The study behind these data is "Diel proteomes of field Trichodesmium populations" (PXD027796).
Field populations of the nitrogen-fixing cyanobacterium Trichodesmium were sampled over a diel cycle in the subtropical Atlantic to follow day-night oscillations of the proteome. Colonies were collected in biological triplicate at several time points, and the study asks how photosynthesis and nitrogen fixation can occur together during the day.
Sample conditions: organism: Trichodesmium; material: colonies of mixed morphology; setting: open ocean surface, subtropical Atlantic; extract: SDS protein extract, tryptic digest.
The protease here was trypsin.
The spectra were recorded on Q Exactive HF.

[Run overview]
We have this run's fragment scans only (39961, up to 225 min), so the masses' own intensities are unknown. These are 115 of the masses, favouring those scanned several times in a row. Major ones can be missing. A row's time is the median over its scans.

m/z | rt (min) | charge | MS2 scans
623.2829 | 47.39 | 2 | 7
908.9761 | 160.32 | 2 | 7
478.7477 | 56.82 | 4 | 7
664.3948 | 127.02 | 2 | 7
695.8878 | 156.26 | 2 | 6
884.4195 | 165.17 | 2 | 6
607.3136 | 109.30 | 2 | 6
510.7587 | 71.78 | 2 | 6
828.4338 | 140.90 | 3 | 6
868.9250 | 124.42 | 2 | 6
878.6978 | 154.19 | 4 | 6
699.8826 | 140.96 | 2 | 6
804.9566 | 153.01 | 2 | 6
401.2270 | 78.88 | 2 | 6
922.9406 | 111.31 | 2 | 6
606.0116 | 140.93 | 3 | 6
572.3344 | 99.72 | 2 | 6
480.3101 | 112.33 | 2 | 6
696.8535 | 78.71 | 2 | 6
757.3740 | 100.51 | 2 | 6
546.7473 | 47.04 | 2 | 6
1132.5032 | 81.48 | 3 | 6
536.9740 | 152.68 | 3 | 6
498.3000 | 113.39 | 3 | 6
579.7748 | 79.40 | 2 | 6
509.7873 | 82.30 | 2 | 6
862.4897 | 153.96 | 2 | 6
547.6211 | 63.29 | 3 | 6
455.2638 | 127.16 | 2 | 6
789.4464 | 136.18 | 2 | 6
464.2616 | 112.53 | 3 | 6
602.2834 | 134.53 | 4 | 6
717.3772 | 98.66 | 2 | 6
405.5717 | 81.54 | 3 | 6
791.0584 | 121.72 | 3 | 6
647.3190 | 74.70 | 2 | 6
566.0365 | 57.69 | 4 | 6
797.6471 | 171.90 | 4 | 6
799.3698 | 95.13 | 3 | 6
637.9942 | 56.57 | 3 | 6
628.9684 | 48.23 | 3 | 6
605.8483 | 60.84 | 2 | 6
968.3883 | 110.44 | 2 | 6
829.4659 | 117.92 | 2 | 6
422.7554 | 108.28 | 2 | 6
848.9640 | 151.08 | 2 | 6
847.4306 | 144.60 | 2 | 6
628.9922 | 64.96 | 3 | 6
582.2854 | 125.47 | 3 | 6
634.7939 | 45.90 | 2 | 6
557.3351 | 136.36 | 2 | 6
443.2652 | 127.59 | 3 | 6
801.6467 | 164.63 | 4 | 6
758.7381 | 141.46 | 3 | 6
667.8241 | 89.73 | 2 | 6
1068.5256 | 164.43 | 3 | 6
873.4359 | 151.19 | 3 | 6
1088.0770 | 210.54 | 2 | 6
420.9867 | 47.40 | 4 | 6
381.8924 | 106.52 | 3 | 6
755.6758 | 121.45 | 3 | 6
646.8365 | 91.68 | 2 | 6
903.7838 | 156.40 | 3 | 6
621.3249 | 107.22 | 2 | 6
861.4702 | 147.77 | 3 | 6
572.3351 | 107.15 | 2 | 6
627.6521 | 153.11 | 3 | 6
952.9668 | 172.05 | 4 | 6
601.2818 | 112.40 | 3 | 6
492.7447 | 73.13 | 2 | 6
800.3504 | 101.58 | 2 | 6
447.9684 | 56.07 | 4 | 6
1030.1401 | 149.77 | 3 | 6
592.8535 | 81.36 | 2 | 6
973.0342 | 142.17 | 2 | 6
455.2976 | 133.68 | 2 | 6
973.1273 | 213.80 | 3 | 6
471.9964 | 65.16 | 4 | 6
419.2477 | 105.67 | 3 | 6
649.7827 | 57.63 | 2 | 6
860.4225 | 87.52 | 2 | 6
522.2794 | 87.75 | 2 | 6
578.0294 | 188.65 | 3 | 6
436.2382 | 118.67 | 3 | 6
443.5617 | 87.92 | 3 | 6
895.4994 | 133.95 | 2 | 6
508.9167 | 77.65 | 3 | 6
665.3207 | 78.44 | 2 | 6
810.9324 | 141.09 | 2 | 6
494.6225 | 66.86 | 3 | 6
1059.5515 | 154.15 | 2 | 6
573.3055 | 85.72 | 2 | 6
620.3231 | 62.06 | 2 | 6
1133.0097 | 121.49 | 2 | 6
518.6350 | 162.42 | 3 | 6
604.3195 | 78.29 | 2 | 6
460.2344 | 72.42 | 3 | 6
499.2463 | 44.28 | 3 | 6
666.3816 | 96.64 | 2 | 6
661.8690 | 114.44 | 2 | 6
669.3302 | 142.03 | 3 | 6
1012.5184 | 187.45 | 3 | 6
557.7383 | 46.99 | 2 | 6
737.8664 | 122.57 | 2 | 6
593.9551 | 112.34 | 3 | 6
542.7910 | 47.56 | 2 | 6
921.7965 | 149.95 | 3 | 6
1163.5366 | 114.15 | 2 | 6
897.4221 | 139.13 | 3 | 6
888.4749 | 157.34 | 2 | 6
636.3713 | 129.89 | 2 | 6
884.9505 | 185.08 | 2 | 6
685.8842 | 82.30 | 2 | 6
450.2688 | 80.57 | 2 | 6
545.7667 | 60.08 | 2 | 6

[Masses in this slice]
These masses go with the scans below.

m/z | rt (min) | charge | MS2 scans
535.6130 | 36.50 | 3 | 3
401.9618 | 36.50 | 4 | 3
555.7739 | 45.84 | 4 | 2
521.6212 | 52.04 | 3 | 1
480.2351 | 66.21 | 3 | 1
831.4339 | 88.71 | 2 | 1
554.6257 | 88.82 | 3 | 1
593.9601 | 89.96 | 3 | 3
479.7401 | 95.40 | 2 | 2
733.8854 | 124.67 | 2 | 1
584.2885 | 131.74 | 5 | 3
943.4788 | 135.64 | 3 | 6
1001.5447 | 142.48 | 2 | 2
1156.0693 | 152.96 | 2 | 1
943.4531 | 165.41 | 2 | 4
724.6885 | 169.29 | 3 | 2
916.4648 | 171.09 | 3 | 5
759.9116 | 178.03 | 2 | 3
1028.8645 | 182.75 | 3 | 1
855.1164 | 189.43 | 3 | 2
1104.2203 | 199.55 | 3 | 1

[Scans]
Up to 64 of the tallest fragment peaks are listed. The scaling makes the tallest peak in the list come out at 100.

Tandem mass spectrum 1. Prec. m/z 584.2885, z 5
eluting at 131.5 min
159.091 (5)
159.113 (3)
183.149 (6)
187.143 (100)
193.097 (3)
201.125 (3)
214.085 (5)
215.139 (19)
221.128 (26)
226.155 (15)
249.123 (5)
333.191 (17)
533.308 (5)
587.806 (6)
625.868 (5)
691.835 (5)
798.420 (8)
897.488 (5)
Fragment matches: 159.091: W immonium, 187.143: a_2, 201.125: int. SI, 215.139: b_2, 221.128: int. TF-28, 226.155: int. PK, 249.123: int. TF, 333.191: y_2, 533.308: y_4, 691.835: y_12^2, 798.420: y_6, 897.488: y_7
Putative peptide: TITFM(ox)PKPIFNDNGSGM(ox)HVHQSIWK
Match confidence: 90%
Other candidates: none

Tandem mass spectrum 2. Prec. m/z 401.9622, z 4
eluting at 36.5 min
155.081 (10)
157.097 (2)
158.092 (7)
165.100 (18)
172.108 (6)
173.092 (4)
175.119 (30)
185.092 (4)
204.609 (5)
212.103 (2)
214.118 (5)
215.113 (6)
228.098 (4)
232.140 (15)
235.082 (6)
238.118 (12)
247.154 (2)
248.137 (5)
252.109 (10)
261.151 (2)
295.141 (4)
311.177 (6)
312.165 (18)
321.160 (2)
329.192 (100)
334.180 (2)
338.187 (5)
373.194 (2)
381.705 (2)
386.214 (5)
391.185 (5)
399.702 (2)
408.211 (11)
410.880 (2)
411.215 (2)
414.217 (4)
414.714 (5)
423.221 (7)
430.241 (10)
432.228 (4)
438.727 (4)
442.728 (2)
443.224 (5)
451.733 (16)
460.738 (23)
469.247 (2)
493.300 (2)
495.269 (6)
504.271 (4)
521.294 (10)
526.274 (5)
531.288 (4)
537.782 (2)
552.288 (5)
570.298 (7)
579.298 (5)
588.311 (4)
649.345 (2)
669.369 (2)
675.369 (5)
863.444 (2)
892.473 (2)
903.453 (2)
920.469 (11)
Fragment matches: 155.081: int. PG, 158.092: y_1-17, 165.100: y_3^2, 175.119: y_1, 204.609: b_3^2, 212.103: int. GPG, 215.113: y_2-17, 232.140: y_2, 235.082: b_2-17, 252.109: b_2, 261.151: b_4^2, 312.165: y_3-17, 329.192: y_3, 334.180: y_7-18^2, 338.187: b_6^2, 373.194: b_7-17^2, 381.705: b_7^2, 391.185: b_3-17, 408.211: b_3, 423.221: b_8-18^2, 430.241: y_4, 432.228: b_8^2, 451.733: b_9-18^2, 460.738: b_9^2, 493.300: a_4, 504.271: b_4-17, 521.294: b_4, 531.288: y_5, 570.298: y_6-18, 579.298: b_12-18^2, 588.311: y_6, 675.369: b_6, 863.444: b_8, 892.473: a_9, 920.469: b_9
Putative peptide: NHRLPGSTGPGTTPGR
Match confidence: 99%
Other candidates: none

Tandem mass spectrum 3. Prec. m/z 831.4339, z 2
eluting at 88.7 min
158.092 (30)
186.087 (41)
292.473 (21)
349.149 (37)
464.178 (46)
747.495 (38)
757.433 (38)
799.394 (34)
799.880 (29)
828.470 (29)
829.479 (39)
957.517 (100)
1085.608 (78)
Fragment matches: 158.092: a_2, 186.087: b_2, 349.149: b_3, 464.178: b_4, 757.433: y_6, 828.470: y_7, 957.517: y_8, 1085.608: y_9
Putative peptide: NAYDIKEAQVNQIR
Match confidence: 99%
Other candidates: none

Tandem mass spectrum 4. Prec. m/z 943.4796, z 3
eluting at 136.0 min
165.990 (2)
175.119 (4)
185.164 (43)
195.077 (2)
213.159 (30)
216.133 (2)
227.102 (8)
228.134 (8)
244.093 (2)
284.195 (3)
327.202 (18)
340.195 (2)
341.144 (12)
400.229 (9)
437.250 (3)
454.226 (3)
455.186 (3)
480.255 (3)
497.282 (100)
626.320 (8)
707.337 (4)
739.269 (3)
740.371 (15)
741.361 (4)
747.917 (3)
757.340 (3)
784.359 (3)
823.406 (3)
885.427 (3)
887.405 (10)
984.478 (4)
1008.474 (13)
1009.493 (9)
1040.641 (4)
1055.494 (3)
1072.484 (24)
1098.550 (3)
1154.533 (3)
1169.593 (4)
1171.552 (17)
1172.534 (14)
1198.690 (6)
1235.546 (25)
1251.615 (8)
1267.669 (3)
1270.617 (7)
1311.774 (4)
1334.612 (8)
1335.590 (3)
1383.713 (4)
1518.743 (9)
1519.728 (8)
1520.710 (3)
Fragment matches: 175.119: y_1, 185.164: a_2, 213.159: b_2, 216.133: int. SK, 227.102: int. PE, 228.134: int. IN, 244.093: int. EN, 284.195: int. VAL, 327.202: b_3, 341.144: int. NPE, 400.229: y_4, 454.226: int. INPE, 455.186: int. NPEN, 480.255: y_5-17, 497.282: y_5, 626.320: y_6, 740.371: y_7, 747.917: b_14^2, 823.406: y_8-64, 887.405: y_8, 1072.484: y_10, 1171.552: y_11-64, 1235.546: y_11, 1251.615: y_23^2, 1270.617: y_12-64, 1334.612: y_12, 1518.743: y_14
Putative peptide: VINPENLSESKVALVYGQM(ox)NEPPGAR
Match confidence: 90%
Other candidates: none

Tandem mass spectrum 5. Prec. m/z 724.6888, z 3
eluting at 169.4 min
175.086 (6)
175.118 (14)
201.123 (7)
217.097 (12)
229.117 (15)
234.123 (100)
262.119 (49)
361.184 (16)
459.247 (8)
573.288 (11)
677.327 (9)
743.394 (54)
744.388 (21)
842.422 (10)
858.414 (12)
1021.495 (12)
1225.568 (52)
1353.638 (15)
Fragment matches: 175.118: y_1, 201.123: int. LS, 229.117: int. VE, 234.123: a_2, 262.119: b_2, 361.184: b_3, 459.247: y_3, 573.288: y_4, 677.327: y_11^2, 743.394: y_6, 858.414: y_7, 1021.495: y_8, 1225.568: y_10
Putative peptide: NFVELSEKGFYDGLNFHR
Match confidence: 99%
Other candidates: none

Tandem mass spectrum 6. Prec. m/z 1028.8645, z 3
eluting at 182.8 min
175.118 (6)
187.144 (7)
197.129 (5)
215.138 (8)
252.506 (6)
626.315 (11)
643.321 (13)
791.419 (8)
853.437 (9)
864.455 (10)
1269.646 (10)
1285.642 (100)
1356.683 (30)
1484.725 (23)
Fragment matches: 175.118: y_1, 187.144: a_2, 197.129: b_2-18, 215.138: b_2, 626.315: y_4, 643.321: y_10^2, 791.419: b_14-18^2, 853.437: y_6, 864.455: b_15^2, 1285.642: y_10, 1356.683: y_11, 1484.725: y_12
Putative peptide: ITEDDEKKLLEATIQAPTSFNIQHWR at M+1
Match confidence: 90%
Other candidates: none

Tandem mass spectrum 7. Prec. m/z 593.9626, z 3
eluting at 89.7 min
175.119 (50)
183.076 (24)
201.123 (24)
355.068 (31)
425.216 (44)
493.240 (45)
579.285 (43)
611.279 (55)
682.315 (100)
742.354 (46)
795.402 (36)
Fragment matches: 175.119: y_1, 425.216: y_3, 493.240: b_8^2, 579.285: b_5, 611.279: y_5, 682.315: y_6, 742.354: b_6, 795.402: y_7
Putative peptide: ARTSYYKDLAADYSR
Match confidence: 99%
Other candidates: none

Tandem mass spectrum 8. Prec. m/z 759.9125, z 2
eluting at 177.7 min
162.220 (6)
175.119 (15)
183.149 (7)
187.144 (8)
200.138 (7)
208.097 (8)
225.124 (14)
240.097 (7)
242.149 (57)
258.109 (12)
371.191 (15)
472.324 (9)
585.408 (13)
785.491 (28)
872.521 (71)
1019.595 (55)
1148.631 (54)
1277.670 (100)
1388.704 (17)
Fragment matches: 175.119: y_1, 225.124: b_2-17, 240.097: int. QE-18, 242.149: b_2, 258.109: int. QE, 371.191: b_3, 472.324: y_4, 585.408: y_5, 785.491: y_7, 872.521: y_8, 1019.595: y_9, 1148.631: y_10, 1277.670: y_11, 1388.704: y_12-17
Putative peptide: LQEEFSAELAILR
Match confidence: 99%
Other candidates: none

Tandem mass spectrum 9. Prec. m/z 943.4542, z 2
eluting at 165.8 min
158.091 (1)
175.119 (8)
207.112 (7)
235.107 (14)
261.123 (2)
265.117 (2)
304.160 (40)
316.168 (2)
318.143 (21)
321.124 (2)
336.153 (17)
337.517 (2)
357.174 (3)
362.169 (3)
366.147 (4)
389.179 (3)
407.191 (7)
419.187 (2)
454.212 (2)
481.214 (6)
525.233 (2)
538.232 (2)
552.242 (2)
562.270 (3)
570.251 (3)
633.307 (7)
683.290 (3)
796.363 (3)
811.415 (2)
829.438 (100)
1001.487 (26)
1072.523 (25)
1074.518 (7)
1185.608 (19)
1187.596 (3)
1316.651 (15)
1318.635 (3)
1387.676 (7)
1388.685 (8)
Fragment matches: 158.091: y_1-17, 175.119: y_1, 207.112: a_2, 235.107: b_2, 265.117: int. TY, 304.160: y_2, 316.168: int. AML, 318.143: b_3-18, 336.153: b_3, 357.174: int. LAGD, 366.147: int. YAM, 407.191: int. ATYA, 419.187: y_3, 552.242: b_5-18, 570.251: b_5, 683.290: b_6-18, 796.363: b_7-18, 829.438: y_7, 1001.487: y_9, 1072.523: y_10, 1185.608: y_11, 1316.651: y_12, 1387.676: y_13, 1388.685: y_13 13C
Putative peptide: YATYAMLAGDPSILDER
Match confidence: 99%
Other candidates: none

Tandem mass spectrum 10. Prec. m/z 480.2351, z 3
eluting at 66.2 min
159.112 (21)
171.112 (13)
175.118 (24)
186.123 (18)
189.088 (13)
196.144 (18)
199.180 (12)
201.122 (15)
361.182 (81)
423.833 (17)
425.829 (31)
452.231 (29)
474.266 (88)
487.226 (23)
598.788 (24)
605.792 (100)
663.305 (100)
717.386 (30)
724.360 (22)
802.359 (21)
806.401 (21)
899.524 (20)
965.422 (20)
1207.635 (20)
Fragment matches: 171.112: int. LG, 201.122: a_2, 361.182: y_3, 474.266: y_4, 487.226: int. DTRN, 605.792: y_10^2, 663.305: y_11^2, 724.360: y_6, 802.359: b_7, 965.422: b_8
Putative peptide: IDTRNDSYLGRE
Match confidence: 99%
Other candidates: none

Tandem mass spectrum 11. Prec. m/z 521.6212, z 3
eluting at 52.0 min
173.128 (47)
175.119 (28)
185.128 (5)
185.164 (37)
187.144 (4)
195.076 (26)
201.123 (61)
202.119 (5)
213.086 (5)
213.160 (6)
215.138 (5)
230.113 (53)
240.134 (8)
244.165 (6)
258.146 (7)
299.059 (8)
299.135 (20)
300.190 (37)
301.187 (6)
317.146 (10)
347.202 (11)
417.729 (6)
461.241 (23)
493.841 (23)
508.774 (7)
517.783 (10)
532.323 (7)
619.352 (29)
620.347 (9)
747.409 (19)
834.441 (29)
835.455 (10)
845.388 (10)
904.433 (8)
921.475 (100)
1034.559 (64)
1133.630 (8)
Fragment matches: 173.128: int. SL-28, 175.119: y_1, 185.164: int. LV-28, 201.123: int. SL, 202.119: a_2, 213.086: b_2-17, 213.160: int. LV, 230.113: b_2, 299.135: b_3-18, 300.190: int. SLV, 317.146: b_3, 347.202: y_3, 417.729: y_7^2, 461.241: y_8^2, 508.774: y_9-18^2, 517.783: y_9^2, 532.323: y_4, 619.352: y_5, 747.409: y_6, 834.441: y_7, 921.475: y_8, 1034.559: y_9, 1133.630: y_10
Putative peptide: TQSLVISSQSK(cam)TAR
Match confidence: 90%
Other candidates: none

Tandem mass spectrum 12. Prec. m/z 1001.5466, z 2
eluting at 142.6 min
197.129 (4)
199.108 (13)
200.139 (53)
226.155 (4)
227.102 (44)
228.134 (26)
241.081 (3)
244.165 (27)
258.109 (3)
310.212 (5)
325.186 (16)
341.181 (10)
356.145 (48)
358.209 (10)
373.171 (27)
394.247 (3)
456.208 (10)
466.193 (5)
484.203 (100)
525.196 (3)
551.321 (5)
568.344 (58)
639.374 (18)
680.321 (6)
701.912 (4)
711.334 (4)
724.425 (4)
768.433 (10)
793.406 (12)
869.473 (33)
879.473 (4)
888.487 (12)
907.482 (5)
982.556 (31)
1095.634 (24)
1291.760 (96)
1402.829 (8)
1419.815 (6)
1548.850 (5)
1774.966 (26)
Fragment matches: 197.129: int. PV, 199.108: int. PE-28, 200.139: a_2, 226.155: y_2-18, 227.102: int. PE, 228.134: b_2, 244.165: y_2, 258.109: int. EQ, 310.212: int. PVL, 325.186: b_3, 341.181: y_3-17, 356.145: int. PEE, 358.209: y_3, 484.203: int. PEEQ, 551.321: y_5-17, 568.344: y_5, 639.374: y_6, 680.321: int. PEEQPV, 711.334: b_6, 768.433: y_7, 869.473: y_8, 879.473: y_16-17^2, 982.556: y_9, 1095.634: y_10, 1291.760: y_12, 1419.815: y_13, 1548.850: y_14, 1774.966: y_16
Putative peptide: (cam)-VAPEEQPVLLTEAPLNPK
Match confidence: 70%
Other candidates: none

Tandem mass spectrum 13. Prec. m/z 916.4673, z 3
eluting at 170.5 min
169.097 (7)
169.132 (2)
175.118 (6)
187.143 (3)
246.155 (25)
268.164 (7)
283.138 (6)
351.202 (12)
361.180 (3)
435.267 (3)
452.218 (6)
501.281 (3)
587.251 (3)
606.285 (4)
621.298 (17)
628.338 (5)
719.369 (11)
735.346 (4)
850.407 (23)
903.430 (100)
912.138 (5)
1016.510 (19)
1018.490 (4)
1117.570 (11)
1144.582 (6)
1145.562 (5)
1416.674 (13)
Fragment matches: 169.097: int. PA, 175.118: y_1, 246.155: y_2, 268.164: int. PAV, 283.138: int. PAN, 361.180: y_3, 452.218: y_8^2, 501.281: int. KQLM, 606.285: b_5, 621.298: y_5, 719.369: b_6, 735.346: y_6, 850.407: b_7, 903.430: y_8, 1016.510: y_9, 1018.490: b_9, 1117.570: b_10, 1144.582: y_10, 1416.674: y_13
Putative peptide: DSFKQLMPAVTIGNTQIPANPYDAR
Match confidence: 99%
Other candidates: none

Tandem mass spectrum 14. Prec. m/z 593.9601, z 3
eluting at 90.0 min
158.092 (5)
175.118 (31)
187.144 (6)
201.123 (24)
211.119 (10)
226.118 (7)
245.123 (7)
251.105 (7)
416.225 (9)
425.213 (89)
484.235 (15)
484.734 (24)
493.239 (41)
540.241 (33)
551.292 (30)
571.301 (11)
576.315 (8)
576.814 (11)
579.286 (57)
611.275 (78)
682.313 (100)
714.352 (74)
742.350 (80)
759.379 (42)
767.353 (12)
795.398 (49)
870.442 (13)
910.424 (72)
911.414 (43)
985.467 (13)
Same precursor as scan 7 and at about the same time. Recurring here: that scan's b_5, b_6, b_8^2, y_1, y_3, y_5, y_6 and y_7.
Fragment matches: 158.092: y_1-17, 175.118: y_1, 211.119: b_2-17, 245.123: y_2-17, 416.225: b_4, 425.213: y_3, 484.235: b_8-18^2, 493.239: b_8^2, 540.241: y_4, 551.292: a_5, 579.286: b_5, 611.275: y_5, 682.313: y_6, 714.352: a_6, 742.350: b_6, 795.398: y_7, 870.442: b_7, 910.424: y_8, 985.467: b_8
Putative peptide: ARTSYYKDLAADYSR
Match confidence: 99%
Other candidates: none

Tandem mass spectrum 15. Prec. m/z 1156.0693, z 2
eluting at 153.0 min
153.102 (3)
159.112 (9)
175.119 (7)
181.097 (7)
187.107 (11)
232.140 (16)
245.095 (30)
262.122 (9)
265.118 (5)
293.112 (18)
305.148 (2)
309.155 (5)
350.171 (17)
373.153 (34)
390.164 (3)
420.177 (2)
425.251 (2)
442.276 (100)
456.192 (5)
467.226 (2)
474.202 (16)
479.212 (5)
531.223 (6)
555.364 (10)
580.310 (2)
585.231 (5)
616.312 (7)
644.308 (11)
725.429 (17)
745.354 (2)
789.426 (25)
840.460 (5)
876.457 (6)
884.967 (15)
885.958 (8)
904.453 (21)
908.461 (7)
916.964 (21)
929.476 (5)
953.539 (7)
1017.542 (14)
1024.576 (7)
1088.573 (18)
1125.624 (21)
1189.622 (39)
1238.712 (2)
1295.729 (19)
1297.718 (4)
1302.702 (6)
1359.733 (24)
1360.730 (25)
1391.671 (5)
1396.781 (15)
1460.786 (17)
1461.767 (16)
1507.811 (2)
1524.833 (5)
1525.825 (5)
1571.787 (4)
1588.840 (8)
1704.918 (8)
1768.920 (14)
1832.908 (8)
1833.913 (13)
Fragment matches: 159.112: a_2, 175.119: y_1, 187.107: b_2, 232.140: y_2, 245.095: int. PM(ox), 265.118: int. YE-28, 293.112: int. YE, 350.171: b_3, 373.153: int. PM(ox)Q, 390.164: int. YEP, 425.251: y_4-17, 442.276: y_4, 474.202: int. PM(ox)QT, 479.212: b_4, 531.223: int. PM(ox)QTG, 555.364: y_5, 644.308: int. PM(ox)QTGI, 725.429: y_7-64, 789.426: y_7, 840.460: y_8-64, 884.967: y_17-64^2, 904.453: y_8, 916.964: y_17^2, 953.539: y_9-64, 1017.542: y_9, 1024.576: y_10-64, 1088.573: y_10, 1125.624: y_11-64, 1189.622: y_11, 1238.712: y_12-64, 1295.729: y_13-64, 1302.702: y_12, 1359.733: y_13, 1360.730: y_13 13C, 1396.781: y_14-64, 1460.786: y_14, 1524.833: y_15-64, 1525.825: y_15-64 13C, 1588.840: y_15, 1768.920: y_17-64, 1832.908: y_17, 1833.913: y_17 13C
Putative peptide: SVYEPM(ox)QTGITAIDSM(ox)IPIGR
Match confidence: 99%
Other candidates: none

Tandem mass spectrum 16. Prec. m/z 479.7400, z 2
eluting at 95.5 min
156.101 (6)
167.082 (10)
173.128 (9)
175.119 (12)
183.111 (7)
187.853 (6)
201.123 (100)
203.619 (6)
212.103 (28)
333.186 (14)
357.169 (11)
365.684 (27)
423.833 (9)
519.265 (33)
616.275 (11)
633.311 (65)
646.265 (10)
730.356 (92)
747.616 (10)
Fragment matches: 175.119: y_1, 201.123: a_2, 212.103: int. PN, 333.186: y_3, 357.169: y_6-17^2, 365.684: y_6^2, 519.265: y_4, 616.275: y_5-17, 633.311: y_5, 730.356: y_6
Putative peptide: DIPNWSAR
Match confidence: 90%
Other candidates: none

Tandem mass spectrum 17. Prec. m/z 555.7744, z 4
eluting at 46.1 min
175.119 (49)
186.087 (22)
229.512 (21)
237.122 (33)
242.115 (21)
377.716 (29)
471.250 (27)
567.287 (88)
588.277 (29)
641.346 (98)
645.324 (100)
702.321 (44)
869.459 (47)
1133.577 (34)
Fragment matches: 175.119: y_1, 186.087: int. GQ, 242.115: b_5-18^2, 377.716: y_6^2, 567.287: y_9^2, 588.277: b_6, 641.346: y_5, 645.324: y_11^2, 702.321: b_8, 869.459: y_7, 1133.577: y_9
Putative peptide: GTRGESGGQTGVTYDISNKHR
Match confidence: 90%
Other candidates: none

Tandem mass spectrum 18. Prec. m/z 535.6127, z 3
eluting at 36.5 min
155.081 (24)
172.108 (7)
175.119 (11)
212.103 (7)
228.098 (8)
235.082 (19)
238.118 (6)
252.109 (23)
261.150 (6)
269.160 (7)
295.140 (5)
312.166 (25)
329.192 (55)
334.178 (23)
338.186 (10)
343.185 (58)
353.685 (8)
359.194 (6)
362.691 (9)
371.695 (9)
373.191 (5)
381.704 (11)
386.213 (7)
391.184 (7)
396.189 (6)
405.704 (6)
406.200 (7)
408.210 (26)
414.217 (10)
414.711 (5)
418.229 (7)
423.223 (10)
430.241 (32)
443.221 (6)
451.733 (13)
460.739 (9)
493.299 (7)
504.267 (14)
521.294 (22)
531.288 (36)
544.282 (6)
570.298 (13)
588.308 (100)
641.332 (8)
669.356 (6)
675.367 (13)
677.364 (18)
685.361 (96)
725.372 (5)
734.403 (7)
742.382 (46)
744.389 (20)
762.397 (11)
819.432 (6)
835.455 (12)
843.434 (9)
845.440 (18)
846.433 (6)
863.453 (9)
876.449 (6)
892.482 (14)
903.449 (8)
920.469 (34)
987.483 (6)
Same neutral mass as scan 2, in a different charge state and at about the same time. The peaks in common include scan 2's b_8, b_9, b_9^2, y_1, y_3, y_4, y_5 and y_6.
Fragment matches: 155.081: int. PG, 175.119: y_1, 212.103: int. GPG, 235.082: b_2-17, 252.109: b_2, 261.150: b_4^2, 312.166: y_3-17, 329.192: y_3, 334.178: y_7-18^2, 338.186: b_6^2, 343.185: y_7^2, 362.691: y_8-18^2, 371.695: y_8^2, 373.191: b_7-17^2, 381.704: b_7^2, 391.184: b_3-17, 408.210: b_3, 423.223: b_8-18^2, 430.241: y_4, 451.733: b_9-18^2, 460.739: b_9^2, 493.299: a_4, 504.267: b_4-17, 521.294: b_4, 531.288: y_5, 570.298: y_6-18, 588.308: y_6, 675.367: b_6, 677.364: y_14^2, 685.361: y_7, 734.403: a_7, 742.382: y_8, 744.389: b_7-18, 762.397: b_7, 835.455: a_8, 843.434: y_9, 845.440: b_8-18, 863.453: b_8, 903.449: b_9-17, 920.469: b_9, 987.483: y_11
Putative peptide: NHRLPGSTGPGTTPGR
Match confidence: 99%
Other candidates: none

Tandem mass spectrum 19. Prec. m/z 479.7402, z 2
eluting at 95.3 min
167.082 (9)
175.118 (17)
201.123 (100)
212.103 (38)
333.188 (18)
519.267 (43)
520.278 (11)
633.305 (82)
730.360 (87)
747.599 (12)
The same precursor as scan 16 and at about the same time. Recurring here: that scan's y_1, y_3, y_4, y_5 and y_6.
Fragment matches: 175.118: y_1, 201.123: a_2, 212.103: int. PN, 333.188: y_3, 519.267: y_4, 633.305: y_5, 730.360: y_6
Putative peptide: DIPNWSAR
Match confidence: 95%
Other candidates: none

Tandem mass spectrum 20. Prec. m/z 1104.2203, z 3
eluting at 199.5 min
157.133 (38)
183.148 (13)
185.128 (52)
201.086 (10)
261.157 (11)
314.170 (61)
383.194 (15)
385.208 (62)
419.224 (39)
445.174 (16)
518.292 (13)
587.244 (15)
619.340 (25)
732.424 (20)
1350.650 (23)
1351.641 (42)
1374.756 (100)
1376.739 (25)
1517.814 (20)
Fragment matches: 157.133: a_2, 185.128: b_2, 201.086: int. EA, 261.157: y_2, 314.170: b_3, 383.194: int. PLGD, 385.208: b_4, 419.224: y_4, 445.174: int. PM(ox)AE, 518.292: y_5, 619.340: y_6, 732.424: y_7, 1350.650: b_12, 1374.756: y_13
Putative peptide: AIEAIM(ox)DGFRVMPM(ox)AEAAPLGDLFITVTGNK
Match confidence: 45%
Other candidates: AIEAIMDGFRVM(ox)PM(ox)AEAAPLGDLFITVTGNK, 40%

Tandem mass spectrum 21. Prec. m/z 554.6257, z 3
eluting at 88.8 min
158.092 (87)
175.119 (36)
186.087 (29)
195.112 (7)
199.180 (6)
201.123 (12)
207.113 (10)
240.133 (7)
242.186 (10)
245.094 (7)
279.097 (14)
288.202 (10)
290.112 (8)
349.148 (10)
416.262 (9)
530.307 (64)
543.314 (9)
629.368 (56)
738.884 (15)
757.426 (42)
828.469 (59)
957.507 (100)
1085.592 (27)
The same neutral mass as scan 3, in a different charge state and at about the same time. The peaks in common include scan 3's b_2, b_3, y_6, y_7, y_8 and y_9.
Fragment matches: 158.092: a_2, 175.119: y_1, 186.087: b_2, 242.186: int. IK, 279.097: int. YD, 288.202: y_2, 349.148: b_3, 416.262: y_3, 530.307: y_4, 543.314: y_9^2, 629.368: y_5, 738.884: y_12^2, 757.426: y_6, 828.469: y_7, 957.507: y_8, 1085.592: y_9
Putative peptide: NAYDIKEAQVNQIR
Match confidence: 99%
Other candidates: none

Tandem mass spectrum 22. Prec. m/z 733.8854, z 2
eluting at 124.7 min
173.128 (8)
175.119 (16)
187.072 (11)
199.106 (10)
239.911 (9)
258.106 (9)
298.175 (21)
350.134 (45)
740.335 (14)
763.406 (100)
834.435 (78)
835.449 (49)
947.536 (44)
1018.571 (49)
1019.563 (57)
Fragment matches: 175.119: y_1, 187.072: b_2, 298.175: int. PSI, 350.134: b_3, 763.406: y_6, 834.435: y_7, 947.536: y_8, 1018.571: y_9
Putative peptide: EGYVAIAPSIYQR
Match confidence: 99%
Other candidates: none

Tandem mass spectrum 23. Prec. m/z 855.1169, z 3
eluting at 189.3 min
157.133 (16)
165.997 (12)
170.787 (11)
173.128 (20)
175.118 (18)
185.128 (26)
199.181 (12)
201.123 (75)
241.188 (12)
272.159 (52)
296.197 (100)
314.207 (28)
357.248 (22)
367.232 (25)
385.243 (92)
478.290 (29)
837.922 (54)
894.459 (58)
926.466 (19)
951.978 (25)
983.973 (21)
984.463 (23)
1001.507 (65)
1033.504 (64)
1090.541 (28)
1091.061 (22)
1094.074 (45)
Fragment matches: 157.133: int. LA-28, 173.128: a_2, 175.118: y_1, 185.128: int. LA, 201.123: b_2, 272.159: int. SLA, 296.197: b_3-18, 314.207: b_3, 357.248: a_4, 367.232: b_4-18, 385.243: b_4, 478.290: y_3, 894.459: y_15-64^2, 926.466: y_15^2, 951.978: y_16-64^2, 983.973: y_16^2, 1001.507: y_17-64^2, 1033.504: y_17^2
Putative peptide: LSLAIVDIGHQTTDFLM(ox)VDRFR
Match confidence: 90%
Other candidates: none

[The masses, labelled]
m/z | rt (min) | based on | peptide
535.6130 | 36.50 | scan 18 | NHRLPGSTGPGTTPGR
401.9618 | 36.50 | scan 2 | NHRLPGSTGPGTTPGR
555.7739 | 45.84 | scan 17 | GTRGESGGQTGVTYDISNKHR
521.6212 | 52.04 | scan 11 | TQSLVISSQSK(cam)TAR
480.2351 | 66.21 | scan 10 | IDTRNDSYLGRE
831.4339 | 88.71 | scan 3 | NAYDIKEAQVNQIR
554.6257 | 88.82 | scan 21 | NAYDIKEAQVNQIR
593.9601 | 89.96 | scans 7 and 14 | ARTSYYKDLAADYSR
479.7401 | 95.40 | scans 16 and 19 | DIPNWSAR
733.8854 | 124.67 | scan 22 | EGYVAIAPSIYQR
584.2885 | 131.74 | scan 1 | TITFM(ox)PKPIFNDNGSGM(ox)HVHQSIWK
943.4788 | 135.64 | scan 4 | VINPENLSESKVALVYGQM(ox)NEPPGAR
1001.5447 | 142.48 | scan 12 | (cam)-VAPEEQPVLLTEAPLNPK (uncertain)
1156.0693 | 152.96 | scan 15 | SVYEPM(ox)QTGITAIDSM(ox)IPIGR
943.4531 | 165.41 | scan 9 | YATYAMLAGDPSILDER
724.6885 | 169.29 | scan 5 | NFVELSEKGFYDGLNFHR
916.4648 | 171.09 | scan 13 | DSFKQLMPAVTIGNTQIPANPYDAR
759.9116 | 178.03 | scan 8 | LQEEFSAELAILR
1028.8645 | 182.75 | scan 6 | ITEDDEKKLLEATIQAPTSFNIQHWR at M+1
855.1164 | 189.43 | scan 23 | LSLAIVDIGHQTTDFLM(ox)VDRFR
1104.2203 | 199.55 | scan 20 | AIEAIM(ox)DGFRVMPM(ox)AEAAPLGDLFITVTGNK (site uncertain)